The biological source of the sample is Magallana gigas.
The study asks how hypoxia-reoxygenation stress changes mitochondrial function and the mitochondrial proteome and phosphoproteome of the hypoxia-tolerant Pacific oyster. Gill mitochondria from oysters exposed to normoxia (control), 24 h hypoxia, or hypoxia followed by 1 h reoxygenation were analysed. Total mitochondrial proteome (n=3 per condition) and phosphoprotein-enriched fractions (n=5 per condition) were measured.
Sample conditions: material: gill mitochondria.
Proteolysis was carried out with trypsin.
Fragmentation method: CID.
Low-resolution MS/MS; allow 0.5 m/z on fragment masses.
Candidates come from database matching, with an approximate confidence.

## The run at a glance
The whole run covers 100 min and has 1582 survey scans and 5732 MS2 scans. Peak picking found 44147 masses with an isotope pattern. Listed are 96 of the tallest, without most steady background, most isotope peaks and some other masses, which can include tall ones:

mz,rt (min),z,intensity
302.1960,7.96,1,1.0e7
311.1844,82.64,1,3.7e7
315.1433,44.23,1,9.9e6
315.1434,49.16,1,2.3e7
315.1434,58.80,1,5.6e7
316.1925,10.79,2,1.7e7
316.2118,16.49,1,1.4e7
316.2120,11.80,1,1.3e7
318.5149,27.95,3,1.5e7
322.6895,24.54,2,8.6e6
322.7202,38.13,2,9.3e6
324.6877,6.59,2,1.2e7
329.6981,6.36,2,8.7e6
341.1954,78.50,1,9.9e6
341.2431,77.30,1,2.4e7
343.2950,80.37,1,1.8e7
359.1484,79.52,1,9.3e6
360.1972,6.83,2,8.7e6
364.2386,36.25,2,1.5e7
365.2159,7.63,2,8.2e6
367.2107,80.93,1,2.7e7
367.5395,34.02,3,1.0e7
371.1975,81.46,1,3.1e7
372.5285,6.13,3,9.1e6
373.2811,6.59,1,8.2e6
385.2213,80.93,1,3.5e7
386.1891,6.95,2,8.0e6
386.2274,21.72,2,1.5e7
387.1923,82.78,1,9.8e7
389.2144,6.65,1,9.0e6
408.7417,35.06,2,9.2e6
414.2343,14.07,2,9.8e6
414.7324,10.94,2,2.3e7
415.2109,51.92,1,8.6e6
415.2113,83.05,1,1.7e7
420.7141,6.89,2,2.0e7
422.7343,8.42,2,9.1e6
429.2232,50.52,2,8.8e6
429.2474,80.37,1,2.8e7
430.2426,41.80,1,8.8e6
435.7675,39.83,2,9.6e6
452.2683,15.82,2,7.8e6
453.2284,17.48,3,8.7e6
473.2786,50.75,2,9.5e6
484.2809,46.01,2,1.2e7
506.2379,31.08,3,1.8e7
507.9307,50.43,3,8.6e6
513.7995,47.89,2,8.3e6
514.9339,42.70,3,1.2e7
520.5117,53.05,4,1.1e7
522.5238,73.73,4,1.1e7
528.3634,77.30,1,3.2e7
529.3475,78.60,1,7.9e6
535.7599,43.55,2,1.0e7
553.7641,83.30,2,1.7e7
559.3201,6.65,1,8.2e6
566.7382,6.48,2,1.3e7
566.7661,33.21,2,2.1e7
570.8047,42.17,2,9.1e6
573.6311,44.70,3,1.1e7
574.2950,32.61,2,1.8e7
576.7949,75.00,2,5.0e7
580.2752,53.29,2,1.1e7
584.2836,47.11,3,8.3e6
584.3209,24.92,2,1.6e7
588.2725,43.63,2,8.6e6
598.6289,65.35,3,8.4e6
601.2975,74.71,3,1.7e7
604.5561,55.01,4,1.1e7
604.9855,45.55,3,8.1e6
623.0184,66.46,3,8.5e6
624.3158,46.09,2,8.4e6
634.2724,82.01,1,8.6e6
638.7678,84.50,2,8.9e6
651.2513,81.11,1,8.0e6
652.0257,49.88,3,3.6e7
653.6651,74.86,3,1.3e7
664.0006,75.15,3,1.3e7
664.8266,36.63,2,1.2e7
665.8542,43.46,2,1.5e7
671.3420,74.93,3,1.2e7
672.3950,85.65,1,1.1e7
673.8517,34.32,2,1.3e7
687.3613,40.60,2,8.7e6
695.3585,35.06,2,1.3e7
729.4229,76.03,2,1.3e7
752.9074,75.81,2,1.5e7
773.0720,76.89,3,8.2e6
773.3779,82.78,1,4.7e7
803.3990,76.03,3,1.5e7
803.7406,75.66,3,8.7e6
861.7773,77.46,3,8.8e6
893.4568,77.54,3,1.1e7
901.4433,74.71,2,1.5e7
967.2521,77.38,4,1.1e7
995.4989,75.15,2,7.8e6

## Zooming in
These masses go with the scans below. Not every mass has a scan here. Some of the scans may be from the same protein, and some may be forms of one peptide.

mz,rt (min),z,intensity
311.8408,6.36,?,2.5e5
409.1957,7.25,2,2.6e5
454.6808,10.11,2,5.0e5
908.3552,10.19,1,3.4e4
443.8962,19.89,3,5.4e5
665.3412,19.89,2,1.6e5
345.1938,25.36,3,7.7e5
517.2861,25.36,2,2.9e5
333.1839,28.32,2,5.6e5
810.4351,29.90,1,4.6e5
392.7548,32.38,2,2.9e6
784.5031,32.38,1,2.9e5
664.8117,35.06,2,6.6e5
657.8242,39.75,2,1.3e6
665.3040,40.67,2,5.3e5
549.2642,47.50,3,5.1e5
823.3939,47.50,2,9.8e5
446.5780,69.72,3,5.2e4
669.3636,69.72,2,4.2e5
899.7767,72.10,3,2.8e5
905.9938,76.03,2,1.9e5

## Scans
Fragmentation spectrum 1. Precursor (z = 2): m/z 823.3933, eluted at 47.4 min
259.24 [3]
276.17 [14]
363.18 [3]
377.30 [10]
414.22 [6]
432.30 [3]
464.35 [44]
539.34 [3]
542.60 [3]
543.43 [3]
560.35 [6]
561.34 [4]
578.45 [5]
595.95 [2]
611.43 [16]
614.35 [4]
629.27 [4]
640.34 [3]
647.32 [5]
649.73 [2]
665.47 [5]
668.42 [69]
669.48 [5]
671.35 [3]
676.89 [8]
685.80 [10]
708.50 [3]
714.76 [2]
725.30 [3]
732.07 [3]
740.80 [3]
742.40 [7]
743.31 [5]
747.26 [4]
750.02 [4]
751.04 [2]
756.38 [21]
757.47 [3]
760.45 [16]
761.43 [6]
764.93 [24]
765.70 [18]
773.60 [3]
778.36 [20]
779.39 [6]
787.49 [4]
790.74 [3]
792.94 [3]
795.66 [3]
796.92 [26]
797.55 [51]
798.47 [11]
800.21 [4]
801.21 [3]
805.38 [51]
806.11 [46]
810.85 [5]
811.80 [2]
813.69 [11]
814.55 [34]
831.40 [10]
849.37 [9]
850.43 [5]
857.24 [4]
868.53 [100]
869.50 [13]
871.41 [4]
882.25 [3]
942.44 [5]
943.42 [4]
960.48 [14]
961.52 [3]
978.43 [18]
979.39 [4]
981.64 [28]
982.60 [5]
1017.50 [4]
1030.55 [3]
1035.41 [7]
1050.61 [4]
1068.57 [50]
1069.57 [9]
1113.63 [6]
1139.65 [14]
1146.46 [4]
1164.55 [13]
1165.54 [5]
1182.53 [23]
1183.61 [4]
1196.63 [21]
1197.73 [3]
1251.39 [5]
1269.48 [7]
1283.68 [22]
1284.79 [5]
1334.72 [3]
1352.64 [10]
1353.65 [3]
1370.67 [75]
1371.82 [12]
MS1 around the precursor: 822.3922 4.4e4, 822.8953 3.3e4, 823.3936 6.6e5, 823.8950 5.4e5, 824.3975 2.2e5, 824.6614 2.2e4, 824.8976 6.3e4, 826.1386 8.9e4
Best hit: FQSSGASLAEGFSTTR [99%]
Source protein: Uncharacterized protein (CGI_10014936, K1Q9C5, Magallana gigas)
Ion assignments: 377.30 [y3], 464.35 [y4], 611.43 [y5], 668.42 [y6], 797.55 [y7], 868.53 [y8], 981.64 [y9], 1068.57 [y10], 1139.65 [y11], 1196.63 [y12], 1283.68 [y13], 1370.67 [y14], 685.80 [y14(2+)], 363.18 [b3], 578.45 [b6], 665.47 [b7], 778.36 [b8], 849.37 [b9], 978.43 [b10], 1182.53 [b12], 1050.61 [y10-18], 676.89 [y14-18(2+)], 432.30 [b4-18], 560.35 [b6-18], 647.32 [b7-18], 760.45 [b8-18], 831.40 [b9-18], 960.48 [b10-18], 1017.50 [b11-18], 1164.55 [b12-18], 276.17 [y2 or b2], 1352.64 [b14-18 or y14-18], 814.55 [p-18(2+)], 669.48 [y6 isotope], 798.47 [y7 isotope], 869.50 [y8 isotope], 979.39 [b10 isotope], 982.60 [y9 isotope], 1069.57 [y10 isotope], 1183.61 [b12 isotope], 1197.73 [y12 isotope], 1284.79 [y13 isotope], 1371.82 [y14 isotope]

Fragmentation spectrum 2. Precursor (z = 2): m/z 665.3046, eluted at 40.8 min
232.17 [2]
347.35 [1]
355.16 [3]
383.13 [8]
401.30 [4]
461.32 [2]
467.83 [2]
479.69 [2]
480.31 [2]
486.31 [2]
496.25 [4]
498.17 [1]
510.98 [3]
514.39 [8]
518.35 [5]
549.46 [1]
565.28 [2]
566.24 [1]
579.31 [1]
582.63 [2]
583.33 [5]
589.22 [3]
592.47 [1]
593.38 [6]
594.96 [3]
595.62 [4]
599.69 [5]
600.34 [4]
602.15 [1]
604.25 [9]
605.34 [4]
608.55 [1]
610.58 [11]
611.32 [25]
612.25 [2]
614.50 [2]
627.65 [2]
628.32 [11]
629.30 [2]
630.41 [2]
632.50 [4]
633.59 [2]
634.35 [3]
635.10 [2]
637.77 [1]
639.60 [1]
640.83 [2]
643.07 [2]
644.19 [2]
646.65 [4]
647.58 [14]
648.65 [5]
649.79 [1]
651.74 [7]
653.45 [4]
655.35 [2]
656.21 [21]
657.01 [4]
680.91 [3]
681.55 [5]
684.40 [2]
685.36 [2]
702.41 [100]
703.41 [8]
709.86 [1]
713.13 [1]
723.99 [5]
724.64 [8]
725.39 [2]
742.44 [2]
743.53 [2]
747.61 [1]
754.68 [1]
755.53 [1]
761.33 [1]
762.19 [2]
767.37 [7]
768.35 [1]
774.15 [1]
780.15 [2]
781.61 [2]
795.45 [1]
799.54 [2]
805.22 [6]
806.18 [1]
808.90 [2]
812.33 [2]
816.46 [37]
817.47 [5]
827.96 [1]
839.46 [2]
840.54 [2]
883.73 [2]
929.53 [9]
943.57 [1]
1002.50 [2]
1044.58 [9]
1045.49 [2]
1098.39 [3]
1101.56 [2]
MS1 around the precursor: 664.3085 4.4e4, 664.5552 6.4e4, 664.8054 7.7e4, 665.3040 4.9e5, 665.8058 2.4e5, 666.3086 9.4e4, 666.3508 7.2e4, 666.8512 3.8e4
Best hit: N(+0.98)GIDLNPSGNDGR [95%]
Source protein: Neuroglian (A0A8W8M0R5, Magallana gigas)
Ion assignments: 232.17 [y2], 518.35 [y5], 702.41 [y7], 816.46 [y8], 929.53 [y9], 1044.58 [y10], 401.30 [b4], 514.39 [b5], 628.32 [b6], 725.39 [b7], 684.40 [y7-18], 496.25 [b5-18], 611.32 [b6-17], 486.31 [a5], 600.34 [a6], 656.21 [p-18(2+)], 612.25 [b6-17 isotope], 629.30 [b6 isotope], 703.41 [y7 isotope], 817.47 [y8 isotope], 1045.49 [y10 isotope]

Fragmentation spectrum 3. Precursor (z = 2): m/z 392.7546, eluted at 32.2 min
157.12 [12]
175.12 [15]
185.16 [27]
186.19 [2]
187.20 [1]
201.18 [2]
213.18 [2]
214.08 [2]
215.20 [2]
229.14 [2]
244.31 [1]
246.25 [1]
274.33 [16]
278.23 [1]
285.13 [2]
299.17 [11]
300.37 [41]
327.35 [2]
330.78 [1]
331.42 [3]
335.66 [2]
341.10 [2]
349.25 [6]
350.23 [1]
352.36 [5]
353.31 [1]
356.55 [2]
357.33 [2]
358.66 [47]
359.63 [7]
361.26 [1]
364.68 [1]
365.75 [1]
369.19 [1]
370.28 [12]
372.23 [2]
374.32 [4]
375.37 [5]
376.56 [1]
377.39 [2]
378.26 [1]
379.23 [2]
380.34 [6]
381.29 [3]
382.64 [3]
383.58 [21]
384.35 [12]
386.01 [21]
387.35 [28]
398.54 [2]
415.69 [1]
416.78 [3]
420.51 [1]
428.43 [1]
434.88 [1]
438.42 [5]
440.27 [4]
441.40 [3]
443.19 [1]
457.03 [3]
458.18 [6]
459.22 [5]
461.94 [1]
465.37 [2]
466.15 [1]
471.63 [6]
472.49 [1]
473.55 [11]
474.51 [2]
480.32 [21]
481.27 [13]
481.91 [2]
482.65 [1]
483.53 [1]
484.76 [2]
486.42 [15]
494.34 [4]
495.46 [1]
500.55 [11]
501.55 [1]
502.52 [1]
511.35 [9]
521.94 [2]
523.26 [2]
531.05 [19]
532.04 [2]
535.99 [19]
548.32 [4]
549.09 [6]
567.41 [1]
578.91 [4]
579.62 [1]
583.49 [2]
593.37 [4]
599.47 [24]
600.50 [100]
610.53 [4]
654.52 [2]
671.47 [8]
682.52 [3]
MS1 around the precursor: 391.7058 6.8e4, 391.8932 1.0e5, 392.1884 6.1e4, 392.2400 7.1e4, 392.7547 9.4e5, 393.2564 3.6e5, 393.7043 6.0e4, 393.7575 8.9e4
Best hit: LANVLVR [99%]
Source protein: Uncharacterized protein (CGI_10014936, K1Q9C5, Magallana gigas)
Ion assignments: 175.12 [y1], 274.33 [y2], 387.35 [y3], 486.42 [y4], 600.50 [y5], 671.47 [y6], 185.16 [b2], 299.17 [b3], 511.35 [b5], 610.53 [b6], 380.34 [b4-18], 494.34 [b5-17], 593.37 [b6-17], 157.12 [y1-18 or a2], 370.28 [y3-17 or a4], 495.46 [b5-17 isotope]

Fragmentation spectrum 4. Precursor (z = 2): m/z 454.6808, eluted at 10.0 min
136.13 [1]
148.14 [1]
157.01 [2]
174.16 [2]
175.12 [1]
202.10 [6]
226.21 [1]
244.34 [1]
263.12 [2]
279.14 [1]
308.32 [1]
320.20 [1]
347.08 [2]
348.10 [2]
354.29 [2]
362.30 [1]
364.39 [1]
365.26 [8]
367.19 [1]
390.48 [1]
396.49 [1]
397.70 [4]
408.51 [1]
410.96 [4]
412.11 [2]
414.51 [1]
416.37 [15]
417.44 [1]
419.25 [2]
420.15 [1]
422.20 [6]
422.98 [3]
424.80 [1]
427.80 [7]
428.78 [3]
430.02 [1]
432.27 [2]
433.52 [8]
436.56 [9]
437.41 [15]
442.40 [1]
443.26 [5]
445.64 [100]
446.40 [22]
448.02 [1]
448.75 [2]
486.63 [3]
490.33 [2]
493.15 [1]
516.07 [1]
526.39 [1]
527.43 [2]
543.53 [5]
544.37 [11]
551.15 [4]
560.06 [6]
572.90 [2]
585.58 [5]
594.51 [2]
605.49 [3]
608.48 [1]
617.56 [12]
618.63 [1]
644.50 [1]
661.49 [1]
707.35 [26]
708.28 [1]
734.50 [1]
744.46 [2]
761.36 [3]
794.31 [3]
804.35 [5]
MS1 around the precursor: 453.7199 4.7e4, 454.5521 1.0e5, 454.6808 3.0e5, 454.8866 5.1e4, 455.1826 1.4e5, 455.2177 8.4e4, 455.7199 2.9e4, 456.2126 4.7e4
Best hit: NSYQHME [99%]
Source protein: Uncharacterized protein (CGI_10014936, K1Q9C5, Magallana gigas)
Ion assignments: 416.37 [y3], 544.37 [y4], 707.35 [y5], 354.29 [y5(2+)], 794.31 [y6], 397.70 [y6(2+)], 202.10 [b2], 365.26 [b3], 761.36 [b6], 347.08 [b3-18], 744.46 [b6-17], 174.16 [a2], 445.64 [p-18(2+)], 417.44 [y3 isotope], 708.28 [y5 isotope]

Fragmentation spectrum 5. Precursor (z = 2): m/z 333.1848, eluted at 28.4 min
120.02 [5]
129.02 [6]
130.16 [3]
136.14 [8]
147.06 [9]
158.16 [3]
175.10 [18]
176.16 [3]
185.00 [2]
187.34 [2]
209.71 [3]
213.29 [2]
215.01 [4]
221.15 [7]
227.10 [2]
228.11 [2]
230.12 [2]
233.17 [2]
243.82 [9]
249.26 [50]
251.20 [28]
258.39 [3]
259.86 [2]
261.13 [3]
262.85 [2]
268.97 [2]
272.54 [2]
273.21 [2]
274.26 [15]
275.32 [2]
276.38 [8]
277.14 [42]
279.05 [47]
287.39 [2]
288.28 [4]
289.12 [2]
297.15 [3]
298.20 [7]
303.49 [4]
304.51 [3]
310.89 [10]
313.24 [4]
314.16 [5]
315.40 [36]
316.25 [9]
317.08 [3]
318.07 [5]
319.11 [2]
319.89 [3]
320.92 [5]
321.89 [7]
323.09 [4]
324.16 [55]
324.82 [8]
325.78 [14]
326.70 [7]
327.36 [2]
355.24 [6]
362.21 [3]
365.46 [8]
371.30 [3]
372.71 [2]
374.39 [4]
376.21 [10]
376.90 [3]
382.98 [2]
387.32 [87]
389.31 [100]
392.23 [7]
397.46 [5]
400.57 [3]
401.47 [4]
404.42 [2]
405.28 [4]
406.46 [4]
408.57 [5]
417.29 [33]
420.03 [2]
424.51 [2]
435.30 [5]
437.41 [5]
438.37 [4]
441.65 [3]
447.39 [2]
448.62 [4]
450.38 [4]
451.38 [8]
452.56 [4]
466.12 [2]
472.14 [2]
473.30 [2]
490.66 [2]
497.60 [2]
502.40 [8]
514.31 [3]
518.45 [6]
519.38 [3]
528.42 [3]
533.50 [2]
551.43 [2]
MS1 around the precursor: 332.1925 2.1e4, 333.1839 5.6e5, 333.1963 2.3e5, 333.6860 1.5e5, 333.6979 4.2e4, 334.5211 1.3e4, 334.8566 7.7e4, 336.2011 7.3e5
Best hit: unknown

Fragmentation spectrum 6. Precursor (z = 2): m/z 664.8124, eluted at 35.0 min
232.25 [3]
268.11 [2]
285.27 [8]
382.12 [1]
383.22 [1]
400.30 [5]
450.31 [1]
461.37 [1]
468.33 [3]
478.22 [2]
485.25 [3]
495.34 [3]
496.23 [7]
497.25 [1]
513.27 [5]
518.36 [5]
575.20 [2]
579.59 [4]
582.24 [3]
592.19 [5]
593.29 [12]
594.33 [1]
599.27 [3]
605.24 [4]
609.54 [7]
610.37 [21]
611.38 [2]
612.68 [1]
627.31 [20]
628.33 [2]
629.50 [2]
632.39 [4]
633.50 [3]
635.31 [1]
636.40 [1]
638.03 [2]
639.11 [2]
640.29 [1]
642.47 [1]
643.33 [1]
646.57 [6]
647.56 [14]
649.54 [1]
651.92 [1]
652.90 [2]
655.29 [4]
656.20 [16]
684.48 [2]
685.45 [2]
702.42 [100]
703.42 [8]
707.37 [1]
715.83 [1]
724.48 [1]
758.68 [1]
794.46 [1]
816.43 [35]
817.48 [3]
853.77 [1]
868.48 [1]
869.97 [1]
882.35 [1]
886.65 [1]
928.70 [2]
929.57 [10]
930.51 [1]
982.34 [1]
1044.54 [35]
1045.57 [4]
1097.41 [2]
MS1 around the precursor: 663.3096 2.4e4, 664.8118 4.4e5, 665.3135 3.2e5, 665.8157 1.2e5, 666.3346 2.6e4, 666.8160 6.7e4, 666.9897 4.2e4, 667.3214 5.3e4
Compared with scan 2, this peptide measures about 0.98 Da lighter. Recurring here: that scan's y2, y5, y7, y8, y9 and y10.
Best hit: NGIDLNPSGNDGR [99%]
Source protein: Neuroglian (A0A8W8M0R5, Magallana gigas)
Ion assignments: 232.25 [y2], 518.36 [y5], 605.24 [y6], 702.42 [y7], 816.43 [y8], 929.57 [y9], 1044.54 [y10], 579.59 [y11(2+)], 285.27 [b3], 400.30 [b4], 513.27 [b5], 627.31 [b6], 684.48 [y7-18], 495.34 [b5-18], 496.23 [b5-17], 609.54 [b6-18], 610.37 [b6-17], 656.20 [p-18(2+)], 497.25 [b5-17 isotope], 611.38 [b6-17 isotope], 628.33 [b6 isotope], 703.42 [y7 isotope], 817.48 [y8 isotope], 930.51 [y9 isotope], 1045.57 [y10 isotope]

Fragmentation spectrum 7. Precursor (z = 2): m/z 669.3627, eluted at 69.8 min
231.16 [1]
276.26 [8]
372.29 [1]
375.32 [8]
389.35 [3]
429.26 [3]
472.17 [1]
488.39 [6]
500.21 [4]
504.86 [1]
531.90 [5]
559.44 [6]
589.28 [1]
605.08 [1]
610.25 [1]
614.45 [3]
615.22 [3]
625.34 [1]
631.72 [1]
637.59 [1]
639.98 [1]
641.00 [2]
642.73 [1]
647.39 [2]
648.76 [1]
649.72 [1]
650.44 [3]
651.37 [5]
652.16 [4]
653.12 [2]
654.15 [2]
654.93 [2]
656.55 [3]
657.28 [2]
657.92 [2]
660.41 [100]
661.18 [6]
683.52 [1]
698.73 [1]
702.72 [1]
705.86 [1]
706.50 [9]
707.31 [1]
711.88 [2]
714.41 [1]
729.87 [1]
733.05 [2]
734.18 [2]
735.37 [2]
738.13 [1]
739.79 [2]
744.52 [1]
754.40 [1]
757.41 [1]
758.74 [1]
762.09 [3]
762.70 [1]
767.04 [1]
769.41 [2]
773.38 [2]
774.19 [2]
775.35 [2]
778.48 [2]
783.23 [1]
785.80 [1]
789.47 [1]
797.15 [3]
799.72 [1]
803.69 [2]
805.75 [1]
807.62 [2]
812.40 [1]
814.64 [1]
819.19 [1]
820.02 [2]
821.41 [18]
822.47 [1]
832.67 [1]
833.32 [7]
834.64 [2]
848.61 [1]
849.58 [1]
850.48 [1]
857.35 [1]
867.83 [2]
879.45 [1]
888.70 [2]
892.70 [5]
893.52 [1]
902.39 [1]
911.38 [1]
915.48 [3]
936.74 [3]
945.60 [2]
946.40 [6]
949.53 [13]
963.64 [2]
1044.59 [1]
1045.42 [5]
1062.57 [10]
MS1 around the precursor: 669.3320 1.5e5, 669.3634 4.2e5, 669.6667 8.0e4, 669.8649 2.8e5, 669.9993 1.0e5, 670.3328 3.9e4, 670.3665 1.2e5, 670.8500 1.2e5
Best hit: QFLGADFALVTR [99%]
Source protein: Uncharacterized protein (CGI_10014936, K1Q9C5, Magallana gigas)
Ion assignments: 375.32 [y3], 488.39 [y4], 559.44 [y5], 706.50 [y6], 821.41 [y7], 892.70 [y8], 949.53 [y9], 389.35 [b3], 429.26 [b4-17], 500.21 [b5-17], 614.45 [b6-18], 833.32 [b8-17], 946.40 [b9-17], 276.26 [y2 or b2], 1062.57 [y10 or b10], 660.41 [p-18(2+)], 707.31 [y6 isotope], 822.47 [y7 isotope], 893.52 [y8 isotope]

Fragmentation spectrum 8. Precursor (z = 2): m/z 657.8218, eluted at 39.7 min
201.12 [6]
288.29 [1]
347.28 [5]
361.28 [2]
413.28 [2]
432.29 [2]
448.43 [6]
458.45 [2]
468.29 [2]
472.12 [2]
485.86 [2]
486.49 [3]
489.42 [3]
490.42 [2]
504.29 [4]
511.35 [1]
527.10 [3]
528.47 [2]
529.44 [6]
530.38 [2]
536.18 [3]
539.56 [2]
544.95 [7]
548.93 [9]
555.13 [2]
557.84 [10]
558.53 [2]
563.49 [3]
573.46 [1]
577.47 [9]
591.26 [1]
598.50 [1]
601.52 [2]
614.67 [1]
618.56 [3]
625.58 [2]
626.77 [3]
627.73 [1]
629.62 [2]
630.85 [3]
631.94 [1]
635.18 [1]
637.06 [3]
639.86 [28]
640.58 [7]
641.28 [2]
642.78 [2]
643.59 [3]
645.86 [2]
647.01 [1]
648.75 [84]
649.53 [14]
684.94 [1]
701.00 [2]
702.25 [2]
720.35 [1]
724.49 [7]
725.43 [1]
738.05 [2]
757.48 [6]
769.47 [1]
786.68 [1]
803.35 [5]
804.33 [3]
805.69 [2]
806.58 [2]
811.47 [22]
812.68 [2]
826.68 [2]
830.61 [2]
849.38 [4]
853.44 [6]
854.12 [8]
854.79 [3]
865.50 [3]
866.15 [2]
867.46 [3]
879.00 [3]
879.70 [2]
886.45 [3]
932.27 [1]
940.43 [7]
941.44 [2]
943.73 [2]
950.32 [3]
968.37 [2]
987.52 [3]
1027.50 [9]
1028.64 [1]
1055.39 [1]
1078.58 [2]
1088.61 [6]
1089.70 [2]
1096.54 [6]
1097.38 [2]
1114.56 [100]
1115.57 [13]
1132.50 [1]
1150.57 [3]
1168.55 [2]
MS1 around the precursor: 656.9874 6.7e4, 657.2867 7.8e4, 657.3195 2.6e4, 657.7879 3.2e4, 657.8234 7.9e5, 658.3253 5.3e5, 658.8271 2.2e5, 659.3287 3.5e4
Best hit: TVSSESFETSLK [99%]
Source protein: Uncharacterized protein (CGI_10014936, K1Q9C5, Magallana gigas)
Ion assignments: 448.43 [y4], 577.47 [y5], 724.49 [y6], 811.47 [y7], 1027.50 [y9], 1114.56 [y10], 557.84 [y10(2+)], 201.12 [b2], 504.29 [b5], 867.46 [b8], 968.37 [b9], 1096.54 [y10-18], 548.93 [y10-18(2+)], 849.38 [b8-18], 1150.57 [b11-18], 648.75 [p-18(2+)], 725.43 [y6 isotope], 1028.64 [y9 isotope], 1097.38 [y10-18 isotope], 1115.57 [y10 isotope]

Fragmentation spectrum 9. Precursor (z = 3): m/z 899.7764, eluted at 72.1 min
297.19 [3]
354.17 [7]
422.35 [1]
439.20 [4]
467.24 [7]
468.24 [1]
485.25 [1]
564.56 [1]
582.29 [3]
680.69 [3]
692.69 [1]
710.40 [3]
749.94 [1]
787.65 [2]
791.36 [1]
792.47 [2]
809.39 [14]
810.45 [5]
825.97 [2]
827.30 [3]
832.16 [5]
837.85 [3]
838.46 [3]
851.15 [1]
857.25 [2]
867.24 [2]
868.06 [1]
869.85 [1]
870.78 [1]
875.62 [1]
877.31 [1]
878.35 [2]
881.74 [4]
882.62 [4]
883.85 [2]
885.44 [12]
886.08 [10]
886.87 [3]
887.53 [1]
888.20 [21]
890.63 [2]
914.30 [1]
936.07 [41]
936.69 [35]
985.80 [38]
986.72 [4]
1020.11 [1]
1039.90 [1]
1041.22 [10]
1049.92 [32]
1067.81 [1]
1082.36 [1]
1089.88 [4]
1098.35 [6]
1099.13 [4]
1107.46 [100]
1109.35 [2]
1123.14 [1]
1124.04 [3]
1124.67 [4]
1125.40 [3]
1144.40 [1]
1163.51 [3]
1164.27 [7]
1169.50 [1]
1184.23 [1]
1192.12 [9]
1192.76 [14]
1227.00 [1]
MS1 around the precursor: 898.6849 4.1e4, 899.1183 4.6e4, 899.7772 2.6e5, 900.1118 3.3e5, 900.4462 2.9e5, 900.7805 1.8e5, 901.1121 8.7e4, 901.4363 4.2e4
Best hit: EGQGLDQVTPVTISEWSQFRYEK [99%]
Source protein: Neuroglian (A0A8W8M0R5, Magallana gigas)
Ion assignments: 439.20 [y3], 787.65 [y12(2+)], 885.44 [y14(2+)], 936.07 [y15(2+)], 985.80 [y16(2+)], 1049.92 [y17(2+)], 1107.46 [y18(2+)], 1163.51 [y19(2+)], 1192.12 [y20(2+)], 827.30 [b8], 1124.67 [b11], 297.19 [b3-18], 354.17 [b4-18], 467.24 [b5-18], 582.29 [b6-18], 710.40 [b7-18], 809.39 [b8-18], 468.24 [b5-18 isotope]

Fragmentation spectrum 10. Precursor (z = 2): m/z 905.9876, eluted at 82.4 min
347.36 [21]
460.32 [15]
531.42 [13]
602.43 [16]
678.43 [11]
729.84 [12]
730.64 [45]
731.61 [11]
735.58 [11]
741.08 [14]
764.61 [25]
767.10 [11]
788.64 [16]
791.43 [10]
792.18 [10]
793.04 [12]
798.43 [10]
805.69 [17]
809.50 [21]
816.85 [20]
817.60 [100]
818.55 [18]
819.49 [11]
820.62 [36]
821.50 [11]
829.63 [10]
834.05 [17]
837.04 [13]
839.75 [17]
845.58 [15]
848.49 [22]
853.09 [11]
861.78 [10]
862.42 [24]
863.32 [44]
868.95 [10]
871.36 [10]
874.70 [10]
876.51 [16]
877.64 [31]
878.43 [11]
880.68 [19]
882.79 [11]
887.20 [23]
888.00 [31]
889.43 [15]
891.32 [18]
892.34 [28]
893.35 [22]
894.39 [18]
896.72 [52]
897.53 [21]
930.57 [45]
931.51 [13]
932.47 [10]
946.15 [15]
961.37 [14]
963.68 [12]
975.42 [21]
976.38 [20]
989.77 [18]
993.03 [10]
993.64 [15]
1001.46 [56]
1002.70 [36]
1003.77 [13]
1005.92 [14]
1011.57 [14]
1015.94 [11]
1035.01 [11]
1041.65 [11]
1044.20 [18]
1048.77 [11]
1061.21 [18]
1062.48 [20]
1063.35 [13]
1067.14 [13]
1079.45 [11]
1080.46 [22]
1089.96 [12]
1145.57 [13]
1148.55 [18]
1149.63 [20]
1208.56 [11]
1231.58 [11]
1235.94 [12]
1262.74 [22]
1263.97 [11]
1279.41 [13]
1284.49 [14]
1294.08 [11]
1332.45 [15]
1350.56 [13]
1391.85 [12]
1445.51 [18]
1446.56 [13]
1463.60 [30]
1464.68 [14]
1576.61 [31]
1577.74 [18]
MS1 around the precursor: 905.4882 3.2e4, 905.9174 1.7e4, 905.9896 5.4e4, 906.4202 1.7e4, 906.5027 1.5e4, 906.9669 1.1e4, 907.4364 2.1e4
Best hit: none found

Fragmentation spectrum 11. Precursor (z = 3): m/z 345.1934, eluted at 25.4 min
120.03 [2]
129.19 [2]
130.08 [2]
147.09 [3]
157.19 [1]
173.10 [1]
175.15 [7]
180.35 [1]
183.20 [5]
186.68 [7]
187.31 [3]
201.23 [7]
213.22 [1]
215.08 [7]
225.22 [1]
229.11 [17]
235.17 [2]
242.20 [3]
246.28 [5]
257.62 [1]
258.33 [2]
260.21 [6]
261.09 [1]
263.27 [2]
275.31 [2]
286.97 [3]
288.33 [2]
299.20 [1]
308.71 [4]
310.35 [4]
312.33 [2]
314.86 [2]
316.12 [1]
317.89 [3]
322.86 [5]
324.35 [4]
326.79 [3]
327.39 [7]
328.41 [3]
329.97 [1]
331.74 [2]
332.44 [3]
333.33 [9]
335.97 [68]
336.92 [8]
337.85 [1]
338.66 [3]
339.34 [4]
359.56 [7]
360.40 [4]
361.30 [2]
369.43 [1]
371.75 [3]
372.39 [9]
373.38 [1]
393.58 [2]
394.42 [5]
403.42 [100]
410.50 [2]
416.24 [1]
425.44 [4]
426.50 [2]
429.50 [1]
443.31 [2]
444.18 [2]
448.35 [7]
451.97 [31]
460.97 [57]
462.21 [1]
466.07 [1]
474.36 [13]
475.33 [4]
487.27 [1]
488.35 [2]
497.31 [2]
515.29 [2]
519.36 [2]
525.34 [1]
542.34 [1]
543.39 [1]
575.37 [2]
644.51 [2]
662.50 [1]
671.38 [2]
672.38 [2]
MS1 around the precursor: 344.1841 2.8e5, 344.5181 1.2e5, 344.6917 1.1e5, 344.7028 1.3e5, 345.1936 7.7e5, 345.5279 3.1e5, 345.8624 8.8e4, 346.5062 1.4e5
Best hit: LDSAKFPGAK [99%]
Source protein: Uncharacterized protein (CGI_10014936, K1Q9C5, Magallana gigas)
Ion assignments: 147.09 [y1], 275.31 [y3], 372.39 [y4], 519.36 [y5], 403.42 [y8(2+)], 460.97 [y9(2+)], 229.11 [b2], 451.97 [y9-18(2+)], 373.38 [y4 isotope]

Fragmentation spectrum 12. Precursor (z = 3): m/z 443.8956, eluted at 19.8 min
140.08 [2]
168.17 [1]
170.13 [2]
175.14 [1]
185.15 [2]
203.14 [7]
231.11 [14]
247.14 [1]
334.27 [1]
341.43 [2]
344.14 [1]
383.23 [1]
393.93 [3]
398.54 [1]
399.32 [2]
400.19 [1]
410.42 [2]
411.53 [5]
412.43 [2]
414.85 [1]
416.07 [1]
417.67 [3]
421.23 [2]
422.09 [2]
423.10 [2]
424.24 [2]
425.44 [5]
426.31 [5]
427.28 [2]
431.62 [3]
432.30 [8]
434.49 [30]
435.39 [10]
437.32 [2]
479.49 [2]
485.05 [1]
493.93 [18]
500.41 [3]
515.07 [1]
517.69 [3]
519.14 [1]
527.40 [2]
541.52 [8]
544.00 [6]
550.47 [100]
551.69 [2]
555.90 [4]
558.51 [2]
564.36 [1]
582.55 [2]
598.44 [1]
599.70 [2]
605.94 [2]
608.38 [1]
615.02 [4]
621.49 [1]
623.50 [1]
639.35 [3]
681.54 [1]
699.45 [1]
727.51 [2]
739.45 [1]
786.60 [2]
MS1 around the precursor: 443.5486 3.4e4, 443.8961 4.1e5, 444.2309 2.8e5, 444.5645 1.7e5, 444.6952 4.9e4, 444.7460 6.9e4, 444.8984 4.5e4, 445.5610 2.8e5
Best hit: TELTVSTAQSHR [99%]
Source protein: Uncharacterized protein (CGI_10014936, K1Q9C5, Magallana gigas)
Ion assignments: 399.32 [y3], 527.40 [y4], 493.93 [y9(2+)], 550.47 [y10(2+)], 615.02 [y11(2+)], 231.11 [b2], 434.49 [y8-18(2+)], 203.14 [a2]

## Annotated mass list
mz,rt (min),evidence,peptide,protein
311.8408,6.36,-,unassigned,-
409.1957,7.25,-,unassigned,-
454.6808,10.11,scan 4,NSYQHME,Uncharacterized protein (K1Q9C5)
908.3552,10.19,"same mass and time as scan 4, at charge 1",NSYQHME,Uncharacterized protein (K1Q9C5)
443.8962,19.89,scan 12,TELTVSTAQSHR,Uncharacterized protein (K1Q9C5)
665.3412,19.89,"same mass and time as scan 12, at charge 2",TELTVSTAQSHR,Uncharacterized protein (K1Q9C5)
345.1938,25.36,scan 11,LDSAKFPGAK,Uncharacterized protein (K1Q9C5)
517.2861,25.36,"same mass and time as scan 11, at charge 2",LDSAKFPGAK,Uncharacterized protein (K1Q9C5)
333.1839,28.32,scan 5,unassigned,-
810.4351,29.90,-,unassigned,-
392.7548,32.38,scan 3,LANVLVR,Uncharacterized protein (K1Q9C5)
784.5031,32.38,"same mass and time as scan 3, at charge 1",LANVLVR,Uncharacterized protein (K1Q9C5)
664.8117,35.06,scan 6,NGIDLNPSGNDGR,Neuroglian (A0A8W8M0R5)
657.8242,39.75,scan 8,TVSSESFETSLK,Uncharacterized protein (K1Q9C5)
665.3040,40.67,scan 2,N(+0.98)GIDLNPSGNDGR,Neuroglian (A0A8W8M0R5)
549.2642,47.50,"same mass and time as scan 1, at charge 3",FQSSGASLAEGFSTTR,Uncharacterized protein (K1Q9C5)
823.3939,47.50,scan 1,FQSSGASLAEGFSTTR,Uncharacterized protein (K1Q9C5)
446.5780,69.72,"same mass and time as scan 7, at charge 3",QFLGADFALVTR,Uncharacterized protein (K1Q9C5)
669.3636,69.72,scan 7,QFLGADFALVTR,Uncharacterized protein (K1Q9C5)
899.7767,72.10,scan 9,EGQGLDQVTPVTISEWSQFRYEK,Neuroglian (A0A8W8M0R5)
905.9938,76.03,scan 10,unassigned,-

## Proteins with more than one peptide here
- Scans 1, 3, 4, 7, 8, 11 and 12: 7 peptides of Uncharacterized protein (CGI_10014936, K1Q9C5, Magallana gigas). These scans cover residues 75-86, 292-308, 331-342, 346-361, 456-467 and 556-562 of its 562 residues.
- Scans 2, 6 and 9: 2 peptides of Neuroglian (A0A8W8M0R5, Magallana gigas). These scans cover residues 158-170 and 844-866 of its 1494 residues.